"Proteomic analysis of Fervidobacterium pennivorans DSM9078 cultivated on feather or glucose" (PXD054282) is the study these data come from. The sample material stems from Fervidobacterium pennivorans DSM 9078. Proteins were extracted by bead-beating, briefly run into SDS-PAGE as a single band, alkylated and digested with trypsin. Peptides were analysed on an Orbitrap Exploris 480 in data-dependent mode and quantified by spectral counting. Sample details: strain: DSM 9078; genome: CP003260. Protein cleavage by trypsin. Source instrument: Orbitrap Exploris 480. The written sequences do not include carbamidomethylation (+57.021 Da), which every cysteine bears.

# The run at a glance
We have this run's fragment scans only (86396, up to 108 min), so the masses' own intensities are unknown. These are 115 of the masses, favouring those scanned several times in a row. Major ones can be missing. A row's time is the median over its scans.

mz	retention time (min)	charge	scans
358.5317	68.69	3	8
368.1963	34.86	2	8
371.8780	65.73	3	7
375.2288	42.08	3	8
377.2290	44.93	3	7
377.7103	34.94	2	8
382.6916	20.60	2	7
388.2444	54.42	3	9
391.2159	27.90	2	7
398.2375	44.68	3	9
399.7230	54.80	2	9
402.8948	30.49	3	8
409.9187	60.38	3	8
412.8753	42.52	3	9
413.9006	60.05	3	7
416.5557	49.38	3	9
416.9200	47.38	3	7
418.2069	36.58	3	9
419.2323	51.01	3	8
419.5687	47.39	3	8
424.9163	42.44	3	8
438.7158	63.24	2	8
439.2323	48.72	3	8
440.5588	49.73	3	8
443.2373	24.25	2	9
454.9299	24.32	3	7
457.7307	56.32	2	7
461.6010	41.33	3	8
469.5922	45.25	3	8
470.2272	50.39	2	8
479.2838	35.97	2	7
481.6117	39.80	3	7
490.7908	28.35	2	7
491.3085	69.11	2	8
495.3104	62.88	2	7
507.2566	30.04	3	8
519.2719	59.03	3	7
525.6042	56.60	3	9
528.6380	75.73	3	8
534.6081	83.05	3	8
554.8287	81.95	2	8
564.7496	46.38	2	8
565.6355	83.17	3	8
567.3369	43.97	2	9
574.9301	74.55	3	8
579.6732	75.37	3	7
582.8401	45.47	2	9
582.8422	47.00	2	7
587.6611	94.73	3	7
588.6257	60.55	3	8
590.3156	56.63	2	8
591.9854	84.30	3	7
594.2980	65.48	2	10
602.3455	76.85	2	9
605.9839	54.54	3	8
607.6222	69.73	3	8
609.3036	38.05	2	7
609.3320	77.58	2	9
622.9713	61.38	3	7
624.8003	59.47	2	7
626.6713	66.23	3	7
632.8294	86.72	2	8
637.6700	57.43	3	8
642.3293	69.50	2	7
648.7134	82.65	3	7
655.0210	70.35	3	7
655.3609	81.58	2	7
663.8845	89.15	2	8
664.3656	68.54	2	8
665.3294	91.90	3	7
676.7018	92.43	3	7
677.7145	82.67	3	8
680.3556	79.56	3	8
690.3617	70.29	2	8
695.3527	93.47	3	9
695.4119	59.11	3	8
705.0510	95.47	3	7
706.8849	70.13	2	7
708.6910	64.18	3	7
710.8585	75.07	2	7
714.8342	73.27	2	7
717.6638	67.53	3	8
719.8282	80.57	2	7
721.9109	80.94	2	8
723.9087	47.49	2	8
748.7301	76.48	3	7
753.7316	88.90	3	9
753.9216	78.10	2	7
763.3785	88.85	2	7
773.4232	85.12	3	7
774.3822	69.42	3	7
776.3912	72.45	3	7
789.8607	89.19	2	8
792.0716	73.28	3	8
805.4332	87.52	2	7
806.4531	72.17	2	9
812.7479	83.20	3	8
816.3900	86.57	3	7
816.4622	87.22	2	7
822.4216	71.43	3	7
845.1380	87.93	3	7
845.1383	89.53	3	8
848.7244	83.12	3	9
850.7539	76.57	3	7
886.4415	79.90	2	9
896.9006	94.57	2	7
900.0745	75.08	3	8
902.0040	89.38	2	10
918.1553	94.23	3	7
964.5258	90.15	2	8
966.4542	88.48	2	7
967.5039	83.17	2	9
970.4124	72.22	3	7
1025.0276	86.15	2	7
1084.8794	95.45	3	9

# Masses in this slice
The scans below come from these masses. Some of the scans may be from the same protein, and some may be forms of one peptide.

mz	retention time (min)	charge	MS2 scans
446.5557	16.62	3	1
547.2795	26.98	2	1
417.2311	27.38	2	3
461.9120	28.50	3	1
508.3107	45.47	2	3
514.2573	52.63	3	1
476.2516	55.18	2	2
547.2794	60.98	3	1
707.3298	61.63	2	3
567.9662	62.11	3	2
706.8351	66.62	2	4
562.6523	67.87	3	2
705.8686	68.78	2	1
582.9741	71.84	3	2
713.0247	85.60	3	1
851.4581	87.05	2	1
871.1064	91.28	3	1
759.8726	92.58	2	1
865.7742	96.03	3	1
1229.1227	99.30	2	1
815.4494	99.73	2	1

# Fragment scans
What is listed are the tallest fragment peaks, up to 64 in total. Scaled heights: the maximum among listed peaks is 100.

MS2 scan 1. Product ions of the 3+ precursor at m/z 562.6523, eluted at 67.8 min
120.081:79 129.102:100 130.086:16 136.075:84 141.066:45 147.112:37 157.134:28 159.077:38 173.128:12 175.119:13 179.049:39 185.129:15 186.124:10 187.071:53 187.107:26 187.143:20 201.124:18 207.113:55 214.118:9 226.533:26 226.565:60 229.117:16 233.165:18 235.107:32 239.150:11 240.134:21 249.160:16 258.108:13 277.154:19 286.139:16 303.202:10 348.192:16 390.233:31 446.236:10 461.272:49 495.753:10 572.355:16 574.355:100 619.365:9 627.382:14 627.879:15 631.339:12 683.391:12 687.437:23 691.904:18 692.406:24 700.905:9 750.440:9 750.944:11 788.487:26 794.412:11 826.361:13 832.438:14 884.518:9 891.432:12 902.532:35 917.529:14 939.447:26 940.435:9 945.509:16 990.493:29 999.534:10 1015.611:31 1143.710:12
Assignments:
y1	147.112
y3	303.202
y4	390.233
y5	461.272
y6	574.355
y7	687.437
y8	788.487
y9	902.532
y10	1015.611
y11	1143.710
y11^2+	572.355
y13^2+	700.905
y14^2+	750.440
b2	187.071
b3	286.139
y1-H2O	129.102
y1-NH3	130.086
y4-NH3^2+	187.107
y9-H2O	884.518
y12-H2O^2+	627.382
y12-NH3^2+	627.879
y13-H2O^2+	691.904
a2	159.077
y13-H2O^2+ M+1	692.406
y14^2+ M+1	750.944
Peptide matches:
#1 ADVEQKLNTILASGVK (prob. 99%)

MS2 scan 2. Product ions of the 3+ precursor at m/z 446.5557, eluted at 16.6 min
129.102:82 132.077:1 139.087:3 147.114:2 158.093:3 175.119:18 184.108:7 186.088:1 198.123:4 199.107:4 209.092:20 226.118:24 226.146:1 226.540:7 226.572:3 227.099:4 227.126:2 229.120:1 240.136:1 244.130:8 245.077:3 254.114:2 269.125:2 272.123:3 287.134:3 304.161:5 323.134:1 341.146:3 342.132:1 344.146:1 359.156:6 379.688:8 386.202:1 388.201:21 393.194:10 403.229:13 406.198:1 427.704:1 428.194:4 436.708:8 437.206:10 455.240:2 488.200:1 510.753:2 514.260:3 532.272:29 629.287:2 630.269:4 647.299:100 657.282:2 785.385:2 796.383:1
Assignments: -
Peptide matches: not identified

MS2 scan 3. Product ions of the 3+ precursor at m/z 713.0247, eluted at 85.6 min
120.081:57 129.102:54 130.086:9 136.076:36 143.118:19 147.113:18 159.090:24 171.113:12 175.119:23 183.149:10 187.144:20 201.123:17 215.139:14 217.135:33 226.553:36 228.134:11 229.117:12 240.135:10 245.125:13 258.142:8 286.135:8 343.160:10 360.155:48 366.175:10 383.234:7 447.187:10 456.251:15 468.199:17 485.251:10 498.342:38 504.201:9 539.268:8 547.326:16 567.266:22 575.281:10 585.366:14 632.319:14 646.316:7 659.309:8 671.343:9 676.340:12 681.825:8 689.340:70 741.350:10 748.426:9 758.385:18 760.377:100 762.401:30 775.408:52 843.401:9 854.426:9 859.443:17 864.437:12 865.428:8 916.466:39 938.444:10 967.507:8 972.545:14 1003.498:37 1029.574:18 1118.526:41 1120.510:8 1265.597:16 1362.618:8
Assignments:
y1	175.119
y3	485.251
y4	632.319
y5	689.340
y6	760.377
y7	859.443
y8	916.466
y9	1003.498
y10	1118.526
y11	1265.597
y12^2+	681.825
b6	676.340
b7	775.408
b6-NH3	659.309
b7-NH3	758.385
internal-VA-CO	143.118
internal-VA	171.113
internal-GVA	228.134
internal-PFD	360.155
internal-PFDS	447.187
Imm-F	120.081
Imm-Y	136.076
Peptide matches:
#1 NNKVYGVPFDSGVAGFFYR (prob. 99%)

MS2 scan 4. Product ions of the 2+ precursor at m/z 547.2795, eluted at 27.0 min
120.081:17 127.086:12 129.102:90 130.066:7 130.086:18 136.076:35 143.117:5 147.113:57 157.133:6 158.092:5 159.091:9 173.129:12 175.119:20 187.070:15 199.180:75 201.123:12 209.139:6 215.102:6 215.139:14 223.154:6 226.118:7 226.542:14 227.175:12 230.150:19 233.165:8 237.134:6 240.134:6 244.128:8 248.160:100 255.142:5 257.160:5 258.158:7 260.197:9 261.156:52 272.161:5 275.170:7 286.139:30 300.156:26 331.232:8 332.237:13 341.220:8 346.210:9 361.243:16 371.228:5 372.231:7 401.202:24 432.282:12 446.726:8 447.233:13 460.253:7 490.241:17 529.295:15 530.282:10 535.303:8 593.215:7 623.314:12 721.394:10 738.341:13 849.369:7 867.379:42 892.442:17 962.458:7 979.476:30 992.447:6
Assignments:
y1	147.113
y2	275.170
y3	346.210
y4	460.253
y5	623.314
y6	738.341
y7	867.379
b2	227.175
y1-H2O	129.102
y1-NH3	130.086
y2-H2O	257.160
y7-H2O	849.369
y8-H2O	962.458
a2	199.180
Imm-Y	136.076
Peptide matches:
#1 LIEDYNAQK (prob. 99%)

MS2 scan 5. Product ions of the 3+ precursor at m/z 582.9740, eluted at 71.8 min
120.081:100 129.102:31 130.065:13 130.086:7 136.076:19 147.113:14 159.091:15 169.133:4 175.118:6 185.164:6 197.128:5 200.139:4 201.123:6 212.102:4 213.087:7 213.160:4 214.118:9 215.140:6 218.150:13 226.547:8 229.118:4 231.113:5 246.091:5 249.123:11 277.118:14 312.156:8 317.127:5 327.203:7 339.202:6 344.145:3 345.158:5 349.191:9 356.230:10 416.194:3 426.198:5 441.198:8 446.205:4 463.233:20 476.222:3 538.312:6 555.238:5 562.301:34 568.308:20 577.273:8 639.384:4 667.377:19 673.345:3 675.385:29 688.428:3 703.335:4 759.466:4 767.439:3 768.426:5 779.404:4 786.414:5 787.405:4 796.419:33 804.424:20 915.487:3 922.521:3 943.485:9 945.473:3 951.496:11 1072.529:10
Assignments:
y1	147.113
y2	218.150
y3	349.191
y4	463.233
y5	562.301
y6	675.385
y7	804.424
y8	951.496
b3	356.230
b5	568.308
b6	667.377
b7	796.419
b8	943.485
b9	1072.529
y1-H2O	129.102
y1-NH3	130.086
y2-H2O	200.139
y2-NH3	201.123
y4-NH3	446.205
y7-H2O	786.414
y7-NH3	787.405
b3-NH3	339.202
a6	639.384
a7	768.426
a8	915.487
internal-IV-CO	185.164
internal-NP	212.102
internal-PD	213.087
internal-IV	213.160
internal-VN	214.118
internal-VE	229.118
internal-NM	246.091
internal-EF-CO	249.123
internal-EF	277.118
internal-PDV	312.156
internal-NMA	317.127
internal-IVN	327.203
internal-DVE	344.145
internal-VNM	345.158
internal-VNMA	416.194
internal-NPDV	426.198
internal-PDVE	441.198
Imm-F	120.081
Peptide matches:
#1 KINPDVEFEIVNMAK (prob. 99%)

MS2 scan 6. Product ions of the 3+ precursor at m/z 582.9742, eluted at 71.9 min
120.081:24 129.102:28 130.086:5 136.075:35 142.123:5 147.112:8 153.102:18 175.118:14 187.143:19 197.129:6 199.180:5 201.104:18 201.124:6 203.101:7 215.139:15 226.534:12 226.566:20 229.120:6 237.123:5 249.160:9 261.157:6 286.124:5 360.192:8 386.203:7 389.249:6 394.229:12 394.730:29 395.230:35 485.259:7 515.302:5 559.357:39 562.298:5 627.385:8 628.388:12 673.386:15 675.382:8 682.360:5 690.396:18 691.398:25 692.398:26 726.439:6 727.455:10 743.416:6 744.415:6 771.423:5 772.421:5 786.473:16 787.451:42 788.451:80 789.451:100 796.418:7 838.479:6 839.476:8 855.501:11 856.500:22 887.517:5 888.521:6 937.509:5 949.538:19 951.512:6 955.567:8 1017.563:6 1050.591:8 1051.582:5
The same precursor as scan 5 and at about the same time. Shared peaks include that scan's b7, y1, y5 and y6.
Assignments:
y1	147.112
y5	562.298
y6	675.382
b7	796.418
y1-H2O	129.102
y1-NH3	130.086
y2-NH3	201.124
Imm-F	120.081
Peptide matches:
#1 KINPDVEFEIVNMAK (prob. 90%)

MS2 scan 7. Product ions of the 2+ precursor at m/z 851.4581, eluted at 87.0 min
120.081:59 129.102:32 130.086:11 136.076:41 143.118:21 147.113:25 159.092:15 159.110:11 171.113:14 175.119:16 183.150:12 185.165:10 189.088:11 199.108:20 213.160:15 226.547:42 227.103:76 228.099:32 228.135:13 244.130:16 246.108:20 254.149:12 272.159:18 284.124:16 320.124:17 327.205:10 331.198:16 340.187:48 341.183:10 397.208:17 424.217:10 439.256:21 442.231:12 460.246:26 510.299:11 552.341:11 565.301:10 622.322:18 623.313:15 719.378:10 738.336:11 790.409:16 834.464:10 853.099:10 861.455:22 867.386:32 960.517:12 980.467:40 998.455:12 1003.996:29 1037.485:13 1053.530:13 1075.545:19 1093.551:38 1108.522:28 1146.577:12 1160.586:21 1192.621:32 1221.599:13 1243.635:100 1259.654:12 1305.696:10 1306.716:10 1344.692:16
Compared with scan 4, the neutral mass is about 608.36 Da heavier. The peaks in common include scan 4's y1, y4, y5, y6 and y7.
Assignments:
y1	147.113
y4	460.246
y5	623.313
y6	738.336
y7	867.386
y8	980.467
y9	1093.551
y10	1192.621
y11	1305.696
b2	171.113
b4	397.208
b5	510.299
y1-H2O	129.102
y1-NH3	130.086
y9-H2O	1075.545
a2	143.118
internal-LPE	340.187
internal-PEIV	439.256
internal-PEIVL	552.341
Imm-Y	136.076
Peptide matches:
#1 GLPEIVLIEDYNAQK (prob. 99%)

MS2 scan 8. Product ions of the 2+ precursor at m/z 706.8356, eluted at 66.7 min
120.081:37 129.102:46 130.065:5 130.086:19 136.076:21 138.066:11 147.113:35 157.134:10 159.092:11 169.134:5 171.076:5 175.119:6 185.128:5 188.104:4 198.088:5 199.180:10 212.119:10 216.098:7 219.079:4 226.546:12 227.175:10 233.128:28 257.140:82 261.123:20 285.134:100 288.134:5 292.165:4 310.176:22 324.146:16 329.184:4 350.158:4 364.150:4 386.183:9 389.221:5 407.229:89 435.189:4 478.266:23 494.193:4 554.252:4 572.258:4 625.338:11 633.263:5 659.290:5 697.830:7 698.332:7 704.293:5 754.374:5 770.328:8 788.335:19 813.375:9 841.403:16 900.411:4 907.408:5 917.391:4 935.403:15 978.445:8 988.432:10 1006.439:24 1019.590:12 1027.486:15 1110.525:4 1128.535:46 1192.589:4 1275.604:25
Assignments:
y1	147.113
y2	310.176
y3	407.229
y4	478.266
y5	625.338
y6	754.374
y7	841.403
y8	1027.486
y9	1128.535
y10	1275.604
b2	285.134
b3	386.183
b4	572.258
b5	659.290
b6	788.335
b7	935.403
b8	1006.439
y1-H2O	129.102
y1-NH3	130.086
y2-H2O	292.165
y3-H2O	389.221
y9-H2O	1110.525
b4-H2O	554.252
b6-H2O	770.328
b7-H2O	917.391
b8-H2O	988.432
a2	257.140
a7	907.408
a8	978.445
p-H2O^2+	697.830
internal-PY-CO	233.128
internal-PY	261.123
internal-TW	288.134
internal-SEF	364.150
internal-SEFA	435.189
Imm-F	120.081
Imm-Y	136.076
Imm-W	159.092
p-H2O^2+ M+1	698.332
Peptide matches:
#1 HFTWSEFAPYK (prob. 99%)

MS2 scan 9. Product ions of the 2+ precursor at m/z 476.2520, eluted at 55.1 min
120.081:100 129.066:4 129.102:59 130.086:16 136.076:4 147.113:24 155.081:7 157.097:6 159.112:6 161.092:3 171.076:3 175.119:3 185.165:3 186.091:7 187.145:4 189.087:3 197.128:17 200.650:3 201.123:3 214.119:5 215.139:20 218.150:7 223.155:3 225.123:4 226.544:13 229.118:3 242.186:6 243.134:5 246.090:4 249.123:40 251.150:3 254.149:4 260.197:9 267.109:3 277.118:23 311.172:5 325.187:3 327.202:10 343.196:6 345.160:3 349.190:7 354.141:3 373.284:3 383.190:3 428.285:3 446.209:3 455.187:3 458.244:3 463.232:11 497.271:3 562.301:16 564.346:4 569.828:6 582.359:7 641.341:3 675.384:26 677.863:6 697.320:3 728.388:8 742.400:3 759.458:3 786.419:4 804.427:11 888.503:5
Compared with scan 5, this peptide measures about 795.41 Da lighter. The peaks in common include scan 5's y1, y2, y3, y4, y5, y6 and y7. Shifted by that mass: that scan's b9 to 277.118 (b2 here).
Assignments:
y1	147.113
y2	218.150
y3	349.190
y4	463.232
y5	562.301
y6	675.384
y7	804.427
b2	277.118
y1-H2O	129.102
y1-NH3	130.086
y2-NH3	201.123
y4-NH3	446.209
y7-H2O	786.419
a2	249.123
internal-VN	214.119
internal-EI-CO	215.139
internal-EI-H2O	225.123
internal-EI	243.134
internal-NM	246.090
internal-IVN	327.202
internal-VNM	345.160
internal-IVNM	458.244
Imm-F	120.081
Peptide matches:
#1 FEIVNMAK (prob. 99%)

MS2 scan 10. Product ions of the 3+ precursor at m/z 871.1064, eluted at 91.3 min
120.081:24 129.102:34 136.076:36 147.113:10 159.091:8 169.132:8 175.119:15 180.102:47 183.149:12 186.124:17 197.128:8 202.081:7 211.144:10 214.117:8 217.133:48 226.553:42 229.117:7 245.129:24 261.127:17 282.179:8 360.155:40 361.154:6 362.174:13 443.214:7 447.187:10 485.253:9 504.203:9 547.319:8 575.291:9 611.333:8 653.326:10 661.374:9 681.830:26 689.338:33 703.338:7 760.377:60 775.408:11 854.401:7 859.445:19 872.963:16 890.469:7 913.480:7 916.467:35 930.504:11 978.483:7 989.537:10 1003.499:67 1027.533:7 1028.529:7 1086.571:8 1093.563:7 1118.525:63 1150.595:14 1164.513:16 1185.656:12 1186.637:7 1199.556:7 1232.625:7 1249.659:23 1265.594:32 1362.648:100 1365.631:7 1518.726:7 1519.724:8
Compared with scan 3, this peptide measures about 474.25 Da heavier. Recurring here: that scan's y5, y6, y7, y8, y9, y10, y11 and y12^2+. Shifted by that mass: scan 3's b6 to 1150.595 (b10 here), b7 to 1249.659 (b11 here).
Assignments:
y1	175.119
y3	485.253
y5	689.338
y6	760.377
y7	859.445
y8	916.467
y9	1003.499
y10	1118.525
y11	1265.594
y12	1362.648
y12^2+	681.830
y14	1518.726
b2	261.127
b3	362.174
b6	703.338
b8	930.504
b9	1093.563
b10	1150.595
b11	1249.659
b2-CH4SO	197.128
b8-NH3	913.480
b11-CH4SO	1185.656
b11-NH3	1232.625
internal-PF-CO	217.133
internal-PF	245.129
internal-PFD	360.155
internal-PFDS	447.187
Imm-F	120.081
Imm-Y	136.076
y14 M+1	1519.724
Peptide matches:
#1 LM[Oxidation]TLNNKVYGVPFDSGVAGFFYR (prob. 99%)

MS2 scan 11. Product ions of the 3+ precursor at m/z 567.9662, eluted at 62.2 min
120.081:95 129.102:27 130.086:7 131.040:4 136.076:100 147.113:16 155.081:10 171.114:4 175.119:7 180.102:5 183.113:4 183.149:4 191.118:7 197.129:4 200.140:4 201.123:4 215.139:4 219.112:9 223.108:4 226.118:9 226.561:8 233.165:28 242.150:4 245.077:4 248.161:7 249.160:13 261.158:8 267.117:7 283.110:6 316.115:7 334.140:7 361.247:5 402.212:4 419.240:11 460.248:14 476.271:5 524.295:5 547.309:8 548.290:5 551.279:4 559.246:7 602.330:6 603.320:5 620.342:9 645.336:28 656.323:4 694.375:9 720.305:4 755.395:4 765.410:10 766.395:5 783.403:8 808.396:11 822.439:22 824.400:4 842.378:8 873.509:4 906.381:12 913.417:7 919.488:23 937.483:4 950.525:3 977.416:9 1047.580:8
Assignments:
y1	147.113
y2	248.161
y3	361.247
y4	476.271
y5	547.309
y6	694.375
y7	765.410
y8	822.439
y9	919.488
y9^2+	460.248
b5	620.342
b6	783.403
b8	937.483
y1-H2O	129.102
y1-NH3	130.086
b5-H2O	602.330
b5-NH3	603.320
internal-PG	155.081
internal-AF-CO	191.118
internal-LT-H2O	197.129
internal-LT	215.139
internal-AF	219.112
internal-PGA	226.118
internal-LQ	242.150
internal-FAD	334.140
Imm-F	120.081
Imm-Y	136.076
Peptide matches:
#1 KYLQSYPGAFADLTK (prob. 99%)

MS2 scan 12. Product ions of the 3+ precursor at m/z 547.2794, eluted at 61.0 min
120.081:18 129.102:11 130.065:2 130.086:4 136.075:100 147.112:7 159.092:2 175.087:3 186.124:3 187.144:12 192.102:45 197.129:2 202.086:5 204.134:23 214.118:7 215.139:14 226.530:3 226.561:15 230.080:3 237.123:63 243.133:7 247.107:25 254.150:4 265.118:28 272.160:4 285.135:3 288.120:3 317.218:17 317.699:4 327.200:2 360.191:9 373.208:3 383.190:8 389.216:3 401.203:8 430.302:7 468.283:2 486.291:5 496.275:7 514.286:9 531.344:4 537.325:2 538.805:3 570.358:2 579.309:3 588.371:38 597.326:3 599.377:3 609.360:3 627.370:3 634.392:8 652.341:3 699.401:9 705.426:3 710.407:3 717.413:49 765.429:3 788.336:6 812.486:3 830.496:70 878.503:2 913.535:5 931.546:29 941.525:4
Against scan 8, this peptide measures about 227.16 Da heavier. The peaks in common include that scan's b2, b6 and y1. Moved by the same mass: scan 8's y3 to 634.392 (y5 here), y4 to 705.426 (y6 here).
Assignments:
y1	147.112
y5	634.392
y5^2+	317.699
y6	705.426
b2	285.135
b6	788.336
y1-H2O	129.102
y1-NH3	130.086
internal-PYK	389.216
Imm-F	120.081
Imm-Y	136.075
Imm-W	159.092
Peptide matches:
#1 HFTWSEFAPYKVK (prob. 90%)

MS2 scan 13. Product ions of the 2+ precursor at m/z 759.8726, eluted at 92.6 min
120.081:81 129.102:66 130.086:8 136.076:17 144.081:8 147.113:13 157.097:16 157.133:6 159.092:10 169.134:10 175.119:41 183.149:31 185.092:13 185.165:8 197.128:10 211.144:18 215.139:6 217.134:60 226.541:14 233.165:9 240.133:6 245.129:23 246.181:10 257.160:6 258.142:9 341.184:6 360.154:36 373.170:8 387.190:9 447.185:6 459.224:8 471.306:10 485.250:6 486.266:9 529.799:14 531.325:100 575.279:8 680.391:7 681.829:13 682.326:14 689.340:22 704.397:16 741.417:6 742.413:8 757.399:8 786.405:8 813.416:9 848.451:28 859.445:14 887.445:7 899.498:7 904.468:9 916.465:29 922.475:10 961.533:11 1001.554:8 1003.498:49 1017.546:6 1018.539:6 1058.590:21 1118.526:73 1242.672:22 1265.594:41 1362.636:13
Relative to scan 3, the neutral mass is about 618.32 Da lighter. The peaks in common include that scan's y3, y5, y7, y8, y9, y10, y11 and y12^2+.
Assignments:
y1	175.119
y3	485.250
y5	689.340
y7	859.445
y8	916.465
y9	1003.498
y10	1118.526
y11	1265.594
y12	1362.636
y12^2+	681.829
b2	157.097
a2	129.102
internal-VP-CO	169.134
internal-VP	197.128
internal-PF-CO	217.134
internal-PF	245.129
internal-PFD	360.154
internal-PFDS	447.185
internal-VPFD	459.224
Imm-F	120.081
Imm-Y	136.076
y12^2+ M+1	682.326
Peptide matches:
#1 GVPFDSGVAGFFYR (prob. 99%)

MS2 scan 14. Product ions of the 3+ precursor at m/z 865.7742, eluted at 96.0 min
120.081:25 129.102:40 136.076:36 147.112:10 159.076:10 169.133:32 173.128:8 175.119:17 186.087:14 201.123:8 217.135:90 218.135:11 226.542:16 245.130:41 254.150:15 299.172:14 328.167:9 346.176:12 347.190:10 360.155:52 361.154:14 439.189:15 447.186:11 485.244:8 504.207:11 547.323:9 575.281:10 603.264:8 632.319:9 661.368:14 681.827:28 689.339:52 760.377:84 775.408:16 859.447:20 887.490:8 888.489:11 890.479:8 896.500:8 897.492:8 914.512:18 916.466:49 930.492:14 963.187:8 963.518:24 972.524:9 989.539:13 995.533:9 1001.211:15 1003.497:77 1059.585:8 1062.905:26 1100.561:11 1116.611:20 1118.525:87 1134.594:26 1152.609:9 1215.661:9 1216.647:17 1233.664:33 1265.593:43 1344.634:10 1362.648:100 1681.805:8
Compared with scan 10, this peptide measures about 16.00 Da lighter. The peaks in common include scan 10's y6, y7, y8, y9, y10, y11, y12 and y12^2+. Moved by the same mass: scan 10's b2 to 245.130, b3 to 346.176, b8 to 914.512, b10 to 1134.594, b11 to 1233.664.
Assignments:
y1	175.119
y4	632.319
y5	689.339
y6	760.377
y7	859.447
y8	916.466
y9	1003.497
y10	1118.525
y11	1265.593
y12	1362.648
y12^2+	681.827
y15	1681.805
b2	245.130
b3	346.176
b8	914.512
b10	1134.594
b11	1233.664
y12-H2O	1344.634
b3-H2O	328.167
b8-H2O	896.500
b8-NH3	897.492
b11-H2O	1215.661
b11-NH3	1216.647
a2	217.135
internal-GVP	254.150
internal-PFD	360.155
internal-PFDS	447.186
internal-PFDSG	504.207
Imm-F	120.081
Imm-Y	136.076
Peptide matches:
#1 LMTLNNKVYGVPFDSGVAGFFYR (prob. 99%)

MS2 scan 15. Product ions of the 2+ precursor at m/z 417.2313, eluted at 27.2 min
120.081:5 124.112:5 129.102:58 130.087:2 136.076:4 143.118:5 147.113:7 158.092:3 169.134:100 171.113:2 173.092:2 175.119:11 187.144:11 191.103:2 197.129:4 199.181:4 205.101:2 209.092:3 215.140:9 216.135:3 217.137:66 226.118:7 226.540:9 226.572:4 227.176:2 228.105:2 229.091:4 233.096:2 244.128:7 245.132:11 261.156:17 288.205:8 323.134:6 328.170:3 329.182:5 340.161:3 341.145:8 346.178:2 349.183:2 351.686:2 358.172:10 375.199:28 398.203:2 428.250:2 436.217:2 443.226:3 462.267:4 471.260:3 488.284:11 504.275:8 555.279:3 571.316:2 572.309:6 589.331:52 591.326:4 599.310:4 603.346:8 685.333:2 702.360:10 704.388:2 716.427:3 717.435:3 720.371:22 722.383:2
Assignments:
y1	147.113
y2	261.156
y3	375.199
y4	488.284
y5	589.331
y6	720.371
b2	245.132
b3	346.178
y1-H2O	129.102
y1-NH3	130.087
y2-NH3	244.128
y3-NH3	358.172
y4-NH3	471.260
y5-H2O	571.316
y5-NH3	572.309
y6-H2O	702.360
y6-H2O^2+	351.686
b3-H2O	328.170
a2	217.137
internal-TL-CO	187.144
internal-TL-H2O	197.129
internal-MT-CO	205.101
internal-TL	215.140
internal-NN	229.091
internal-MT	233.096
internal-TLN	329.182
internal-TLNN	443.226
Peptide matches:
#1 LMTLNNK (prob. 99%)

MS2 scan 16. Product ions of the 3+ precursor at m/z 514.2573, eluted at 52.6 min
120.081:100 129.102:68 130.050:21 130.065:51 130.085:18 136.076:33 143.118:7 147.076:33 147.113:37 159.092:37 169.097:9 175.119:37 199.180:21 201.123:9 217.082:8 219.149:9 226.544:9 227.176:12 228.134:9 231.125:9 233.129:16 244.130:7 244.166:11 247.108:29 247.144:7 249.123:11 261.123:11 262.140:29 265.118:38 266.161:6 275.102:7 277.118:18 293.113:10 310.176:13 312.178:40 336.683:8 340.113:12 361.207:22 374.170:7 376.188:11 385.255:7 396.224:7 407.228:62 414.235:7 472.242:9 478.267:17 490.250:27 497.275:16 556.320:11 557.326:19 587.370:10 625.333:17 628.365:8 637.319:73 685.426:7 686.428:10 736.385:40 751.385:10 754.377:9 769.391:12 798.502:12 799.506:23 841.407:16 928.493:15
Against scan 8, the neutral mass is about 128.09 Da heavier. Shared peaks include that scan's y1, y2, y3, y4, y5, y6 and y7.
Assignments:
y1	147.113
y2	310.176
y3	407.228
y4	478.267
y5	625.333
y6	754.377
y7	841.407
b2	266.161
y1-H2O	129.102
y1-NH3	130.085
y2-NH3^2+	147.076
y4-NH3^2+	231.125
Imm-F	120.081
Imm-Y	136.076
Imm-W	159.092
Peptide matches:
#1 KHFTWSEFAPYK (prob. 99%)

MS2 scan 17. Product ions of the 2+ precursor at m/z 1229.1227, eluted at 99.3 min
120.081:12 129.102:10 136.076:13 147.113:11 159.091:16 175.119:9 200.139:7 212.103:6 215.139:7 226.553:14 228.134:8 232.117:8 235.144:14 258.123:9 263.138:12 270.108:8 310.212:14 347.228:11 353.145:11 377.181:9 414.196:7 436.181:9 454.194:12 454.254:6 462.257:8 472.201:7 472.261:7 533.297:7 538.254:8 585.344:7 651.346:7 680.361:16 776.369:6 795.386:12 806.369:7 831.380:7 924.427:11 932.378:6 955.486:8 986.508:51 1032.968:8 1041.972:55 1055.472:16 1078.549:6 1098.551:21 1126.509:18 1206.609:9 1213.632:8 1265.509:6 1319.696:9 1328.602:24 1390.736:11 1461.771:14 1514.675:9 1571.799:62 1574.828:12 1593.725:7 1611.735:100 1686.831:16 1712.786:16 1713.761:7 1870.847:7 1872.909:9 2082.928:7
Assignments:
y1	175.119
y7	776.369
y9	986.508
y11	1213.632
y14	1571.799
y15	1686.831
y16	1872.909
b2	215.139
b5	585.344
b3-H2O	310.212
Imm-F	120.081
Imm-W	159.091
Peptide matches:
#1 ITIWAWDPNFNIPIMQEAAAR (prob. 90%)
Looks chimeric with: VYNPDGTTPWTTAMEDFADSLK, charge 2, m/z 1230.06; its peaks: y1 147.113, b2 263.138, y3 347.228, b3 377.181, y4 462.257, y6 680.361, y7 795.386, y8 924.427, y9 1055.472, y10 1126.509, y12 1328.602, y13 1514.675, y14 1611.735, y15 1712.786, y17 1870.847, y19 2082.928

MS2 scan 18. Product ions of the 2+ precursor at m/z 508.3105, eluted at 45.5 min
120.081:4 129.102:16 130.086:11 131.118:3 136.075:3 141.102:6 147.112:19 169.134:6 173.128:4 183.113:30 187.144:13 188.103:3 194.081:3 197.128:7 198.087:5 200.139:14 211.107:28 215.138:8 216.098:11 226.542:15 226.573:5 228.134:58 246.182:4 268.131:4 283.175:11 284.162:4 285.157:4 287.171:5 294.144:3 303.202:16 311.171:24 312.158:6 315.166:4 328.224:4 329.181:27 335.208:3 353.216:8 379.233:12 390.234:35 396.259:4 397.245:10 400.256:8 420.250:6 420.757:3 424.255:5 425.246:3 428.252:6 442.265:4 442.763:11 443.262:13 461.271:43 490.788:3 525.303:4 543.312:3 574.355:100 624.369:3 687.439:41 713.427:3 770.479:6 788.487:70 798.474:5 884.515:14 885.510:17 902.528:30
Relative to scan 1, the neutral mass is about 670.33 Da lighter. Shared peaks include scan 1's y1, y3, y4, y5, y6, y7, y8 and y9.
Assignments:
y1	147.112
y2	246.182
y3	303.202
y4	390.234
y5	461.271
y6	574.355
y7	687.439
y8	788.487
y9	902.528
b2	228.134
b3	329.181
b4	442.265
y1-H2O	129.102
y1-NH3	130.086
y5-H2O	443.262
y8-H2O	770.479
y9-H2O	884.515
y9-NH3	885.510
y9-H2O^2+	442.763
b2-NH3	211.107
b3-H2O	311.171
b3-NH3	312.158
b4-H2O	424.255
a2	200.139
internal-TI-CO	187.144
internal-NT-CO	188.103
internal-TI-H2O	197.128
internal-NT-H2O	198.087
internal-TI	215.138
internal-NT	216.098
internal-ASGV	315.166
internal-TIL	328.224
Peptide matches:
#1 LNTILASGVK (prob. 99%)

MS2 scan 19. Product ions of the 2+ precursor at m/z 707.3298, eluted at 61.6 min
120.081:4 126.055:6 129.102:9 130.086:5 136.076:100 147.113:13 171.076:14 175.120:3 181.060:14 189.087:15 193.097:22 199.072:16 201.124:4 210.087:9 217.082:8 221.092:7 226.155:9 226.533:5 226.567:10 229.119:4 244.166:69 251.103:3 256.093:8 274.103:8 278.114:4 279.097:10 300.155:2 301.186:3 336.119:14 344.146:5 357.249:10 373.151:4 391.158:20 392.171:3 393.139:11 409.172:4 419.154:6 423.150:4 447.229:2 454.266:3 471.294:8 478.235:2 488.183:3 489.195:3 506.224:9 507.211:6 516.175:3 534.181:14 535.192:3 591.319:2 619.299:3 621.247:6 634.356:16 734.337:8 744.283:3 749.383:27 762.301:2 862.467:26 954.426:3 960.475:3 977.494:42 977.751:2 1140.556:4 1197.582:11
Assignments: -
Peptide matches: unidentified

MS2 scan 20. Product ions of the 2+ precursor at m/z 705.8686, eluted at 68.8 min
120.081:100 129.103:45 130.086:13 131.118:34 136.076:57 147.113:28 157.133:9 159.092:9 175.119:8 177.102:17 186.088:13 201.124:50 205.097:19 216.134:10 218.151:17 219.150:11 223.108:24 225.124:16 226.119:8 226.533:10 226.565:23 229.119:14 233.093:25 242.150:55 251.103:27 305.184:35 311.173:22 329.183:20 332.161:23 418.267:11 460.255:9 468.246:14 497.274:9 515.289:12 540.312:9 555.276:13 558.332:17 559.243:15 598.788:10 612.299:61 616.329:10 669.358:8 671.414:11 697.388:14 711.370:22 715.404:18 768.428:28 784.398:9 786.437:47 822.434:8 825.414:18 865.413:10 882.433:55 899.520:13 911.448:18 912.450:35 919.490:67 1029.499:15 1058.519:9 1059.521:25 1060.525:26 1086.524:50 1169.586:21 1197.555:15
Against scan 11, this peptide measures about 291.15 Da lighter. The peaks in common include that scan's y1, y8 and y9. Moved by the same mass: scan 11's b5 to 329.183 (b3 here).
Assignments:
y1	147.113
y8	822.434
y9	919.490
y11	1169.586
b2	242.150
b3	329.183
y1-H2O	129.103
y1-NH3	130.086
b2-NH3	225.124
b3-H2O	311.173
internal-PGA	226.119
Imm-F	120.081
Imm-Y	136.076
Peptide matches:
#1 LQSYPGAFADLTK (prob. 80%)

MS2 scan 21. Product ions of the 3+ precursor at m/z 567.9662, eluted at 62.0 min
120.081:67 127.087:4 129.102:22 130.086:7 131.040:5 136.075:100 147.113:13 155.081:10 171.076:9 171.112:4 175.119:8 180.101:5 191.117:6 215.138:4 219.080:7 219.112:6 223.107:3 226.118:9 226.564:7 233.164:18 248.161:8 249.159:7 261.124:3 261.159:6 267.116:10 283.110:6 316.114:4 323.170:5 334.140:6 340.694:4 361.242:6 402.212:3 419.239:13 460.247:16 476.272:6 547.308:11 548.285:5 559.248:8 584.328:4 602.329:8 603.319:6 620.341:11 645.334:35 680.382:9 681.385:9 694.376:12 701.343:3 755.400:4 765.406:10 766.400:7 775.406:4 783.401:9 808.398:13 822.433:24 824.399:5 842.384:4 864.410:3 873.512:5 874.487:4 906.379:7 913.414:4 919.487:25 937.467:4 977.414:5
The same precursor as scan 11 and at about the same time. Recurring here: that scan's y3, y4, y5, y6, y7, y8, y9 and y9^2+.
Assignments:
y1	147.113
y2	248.161
y3	361.242
y4	476.272
y5	547.308
y6	694.376
y7	765.406
y8	822.433
y9	919.487
y9^2+	460.247
b5	620.341
b6	783.401
b8	937.467
y1-H2O	129.102
y1-NH3	130.086
b5-H2O	602.329
b5-NH3	603.319
internal-PG-CO	127.087
internal-PG	155.081
internal-AF-CO	191.117
internal-LT	215.138
internal-AF	219.112
internal-PGA	226.118
internal-YP	261.124
internal-FAD	334.140
internal-PGAFAD	559.248
Imm-F	120.081
Imm-Y	136.075
Peptide matches:
#1 KYLQSYPGAFADLTK (prob. 99%)

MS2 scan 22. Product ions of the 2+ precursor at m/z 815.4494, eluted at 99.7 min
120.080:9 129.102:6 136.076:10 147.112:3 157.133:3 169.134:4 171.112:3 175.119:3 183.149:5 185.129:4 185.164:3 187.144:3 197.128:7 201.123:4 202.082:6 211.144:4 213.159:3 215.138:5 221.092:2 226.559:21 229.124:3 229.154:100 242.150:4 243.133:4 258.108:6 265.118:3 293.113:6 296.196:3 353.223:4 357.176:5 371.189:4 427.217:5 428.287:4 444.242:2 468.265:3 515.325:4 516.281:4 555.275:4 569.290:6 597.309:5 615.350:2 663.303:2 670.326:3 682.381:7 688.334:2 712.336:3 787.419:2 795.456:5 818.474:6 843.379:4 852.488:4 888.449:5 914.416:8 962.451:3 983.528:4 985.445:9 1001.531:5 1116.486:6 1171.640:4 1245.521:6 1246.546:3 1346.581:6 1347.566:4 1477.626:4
Assignments: -
Peptide matches: none found

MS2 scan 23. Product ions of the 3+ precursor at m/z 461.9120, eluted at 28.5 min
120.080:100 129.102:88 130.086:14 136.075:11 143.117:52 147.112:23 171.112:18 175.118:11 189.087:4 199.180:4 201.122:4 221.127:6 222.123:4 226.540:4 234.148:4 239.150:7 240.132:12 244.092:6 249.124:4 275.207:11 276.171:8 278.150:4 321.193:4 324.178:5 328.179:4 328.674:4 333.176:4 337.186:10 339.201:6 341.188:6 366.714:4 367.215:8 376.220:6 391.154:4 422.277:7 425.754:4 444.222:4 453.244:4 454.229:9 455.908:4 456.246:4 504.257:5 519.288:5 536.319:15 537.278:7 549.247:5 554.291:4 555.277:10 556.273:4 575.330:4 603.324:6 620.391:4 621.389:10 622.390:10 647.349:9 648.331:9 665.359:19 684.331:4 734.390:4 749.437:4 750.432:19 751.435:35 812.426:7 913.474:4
Assignments: -
Peptide matches: no reliable match

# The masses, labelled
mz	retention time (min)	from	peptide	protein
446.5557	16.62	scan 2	unknown	-
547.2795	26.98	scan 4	LIEDYNAQK	ABC-type sugar transport system, periplasmic component (H9UCR1)
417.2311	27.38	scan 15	LMTLNNK	ABC-type sugar transport system, periplasmic component (H9UCR1)
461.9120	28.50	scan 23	unknown	-
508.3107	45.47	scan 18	LNTILASGVK	ABC-type sugar transport system, periplasmic component (H9UCR1)
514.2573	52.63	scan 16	KHFTWSEFAPYK	ABC-type sugar transport system, periplasmic component (H9UCR1)
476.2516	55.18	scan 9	FEIVNMAK	ABC-type sugar transport system, periplasmic component (H9UCR1)
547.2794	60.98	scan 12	HFTWSEFAPYKVK	ABC-type sugar transport system, periplasmic component (H9UCR1)
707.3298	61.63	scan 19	unknown	-
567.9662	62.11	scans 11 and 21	KYLQSYPGAFADLTK	ABC-type sugar transport system, periplasmic component (H9UCR1)
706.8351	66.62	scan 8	HFTWSEFAPYK	ABC-type sugar transport system, periplasmic component (H9UCR1)
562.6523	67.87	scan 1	ADVEQKLNTILASGVK	ABC-type sugar transport system, periplasmic component (H9UCR1)
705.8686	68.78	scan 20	LQSYPGAFADLTK (uncertain)	ABC-type sugar transport system, periplasmic component (H9UCR1), if the peptide is right
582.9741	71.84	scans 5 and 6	KINPDVEFEIVNMAK	ABC-type sugar transport system, periplasmic component (H9UCR1)
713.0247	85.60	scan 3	NNKVYGVPFDSGVAGFFYR	ABC-type sugar transport system, periplasmic component (H9UCR1)
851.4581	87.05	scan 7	GLPEIVLIEDYNAQK	ABC-type sugar transport system, periplasmic component (H9UCR1)
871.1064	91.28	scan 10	LM[Oxidation]TLNNKVYGVPFDSGVAGFFYR	ABC-type sugar transport system, periplasmic component (H9UCR1)
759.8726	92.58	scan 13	GVPFDSGVAGFFYR	ABC-type sugar transport system, periplasmic component (H9UCR1)
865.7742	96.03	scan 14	LMTLNNKVYGVPFDSGVAGFFYR	ABC-type sugar transport system, periplasmic component (H9UCR1)
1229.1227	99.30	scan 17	ITIWAWDPNFNIPIMQEAAAR	ABC-type sugar transport system, periplasmic component (H9UCR1)
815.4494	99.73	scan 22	unknown	-

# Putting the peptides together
- Scans 1, 3, 4, 5, 6, 7, 8, 9, 10, 11, 12, 13, 14, 15, 16, 17, 18 and 21: 15 peptides of ABC-type sugar transport system, periplasmic component (Ferpe_1216, H9UCR1). These scans cover residues 27-47, 50-80 and 82-146 of its 419 residues. Scan 20 may belong here too.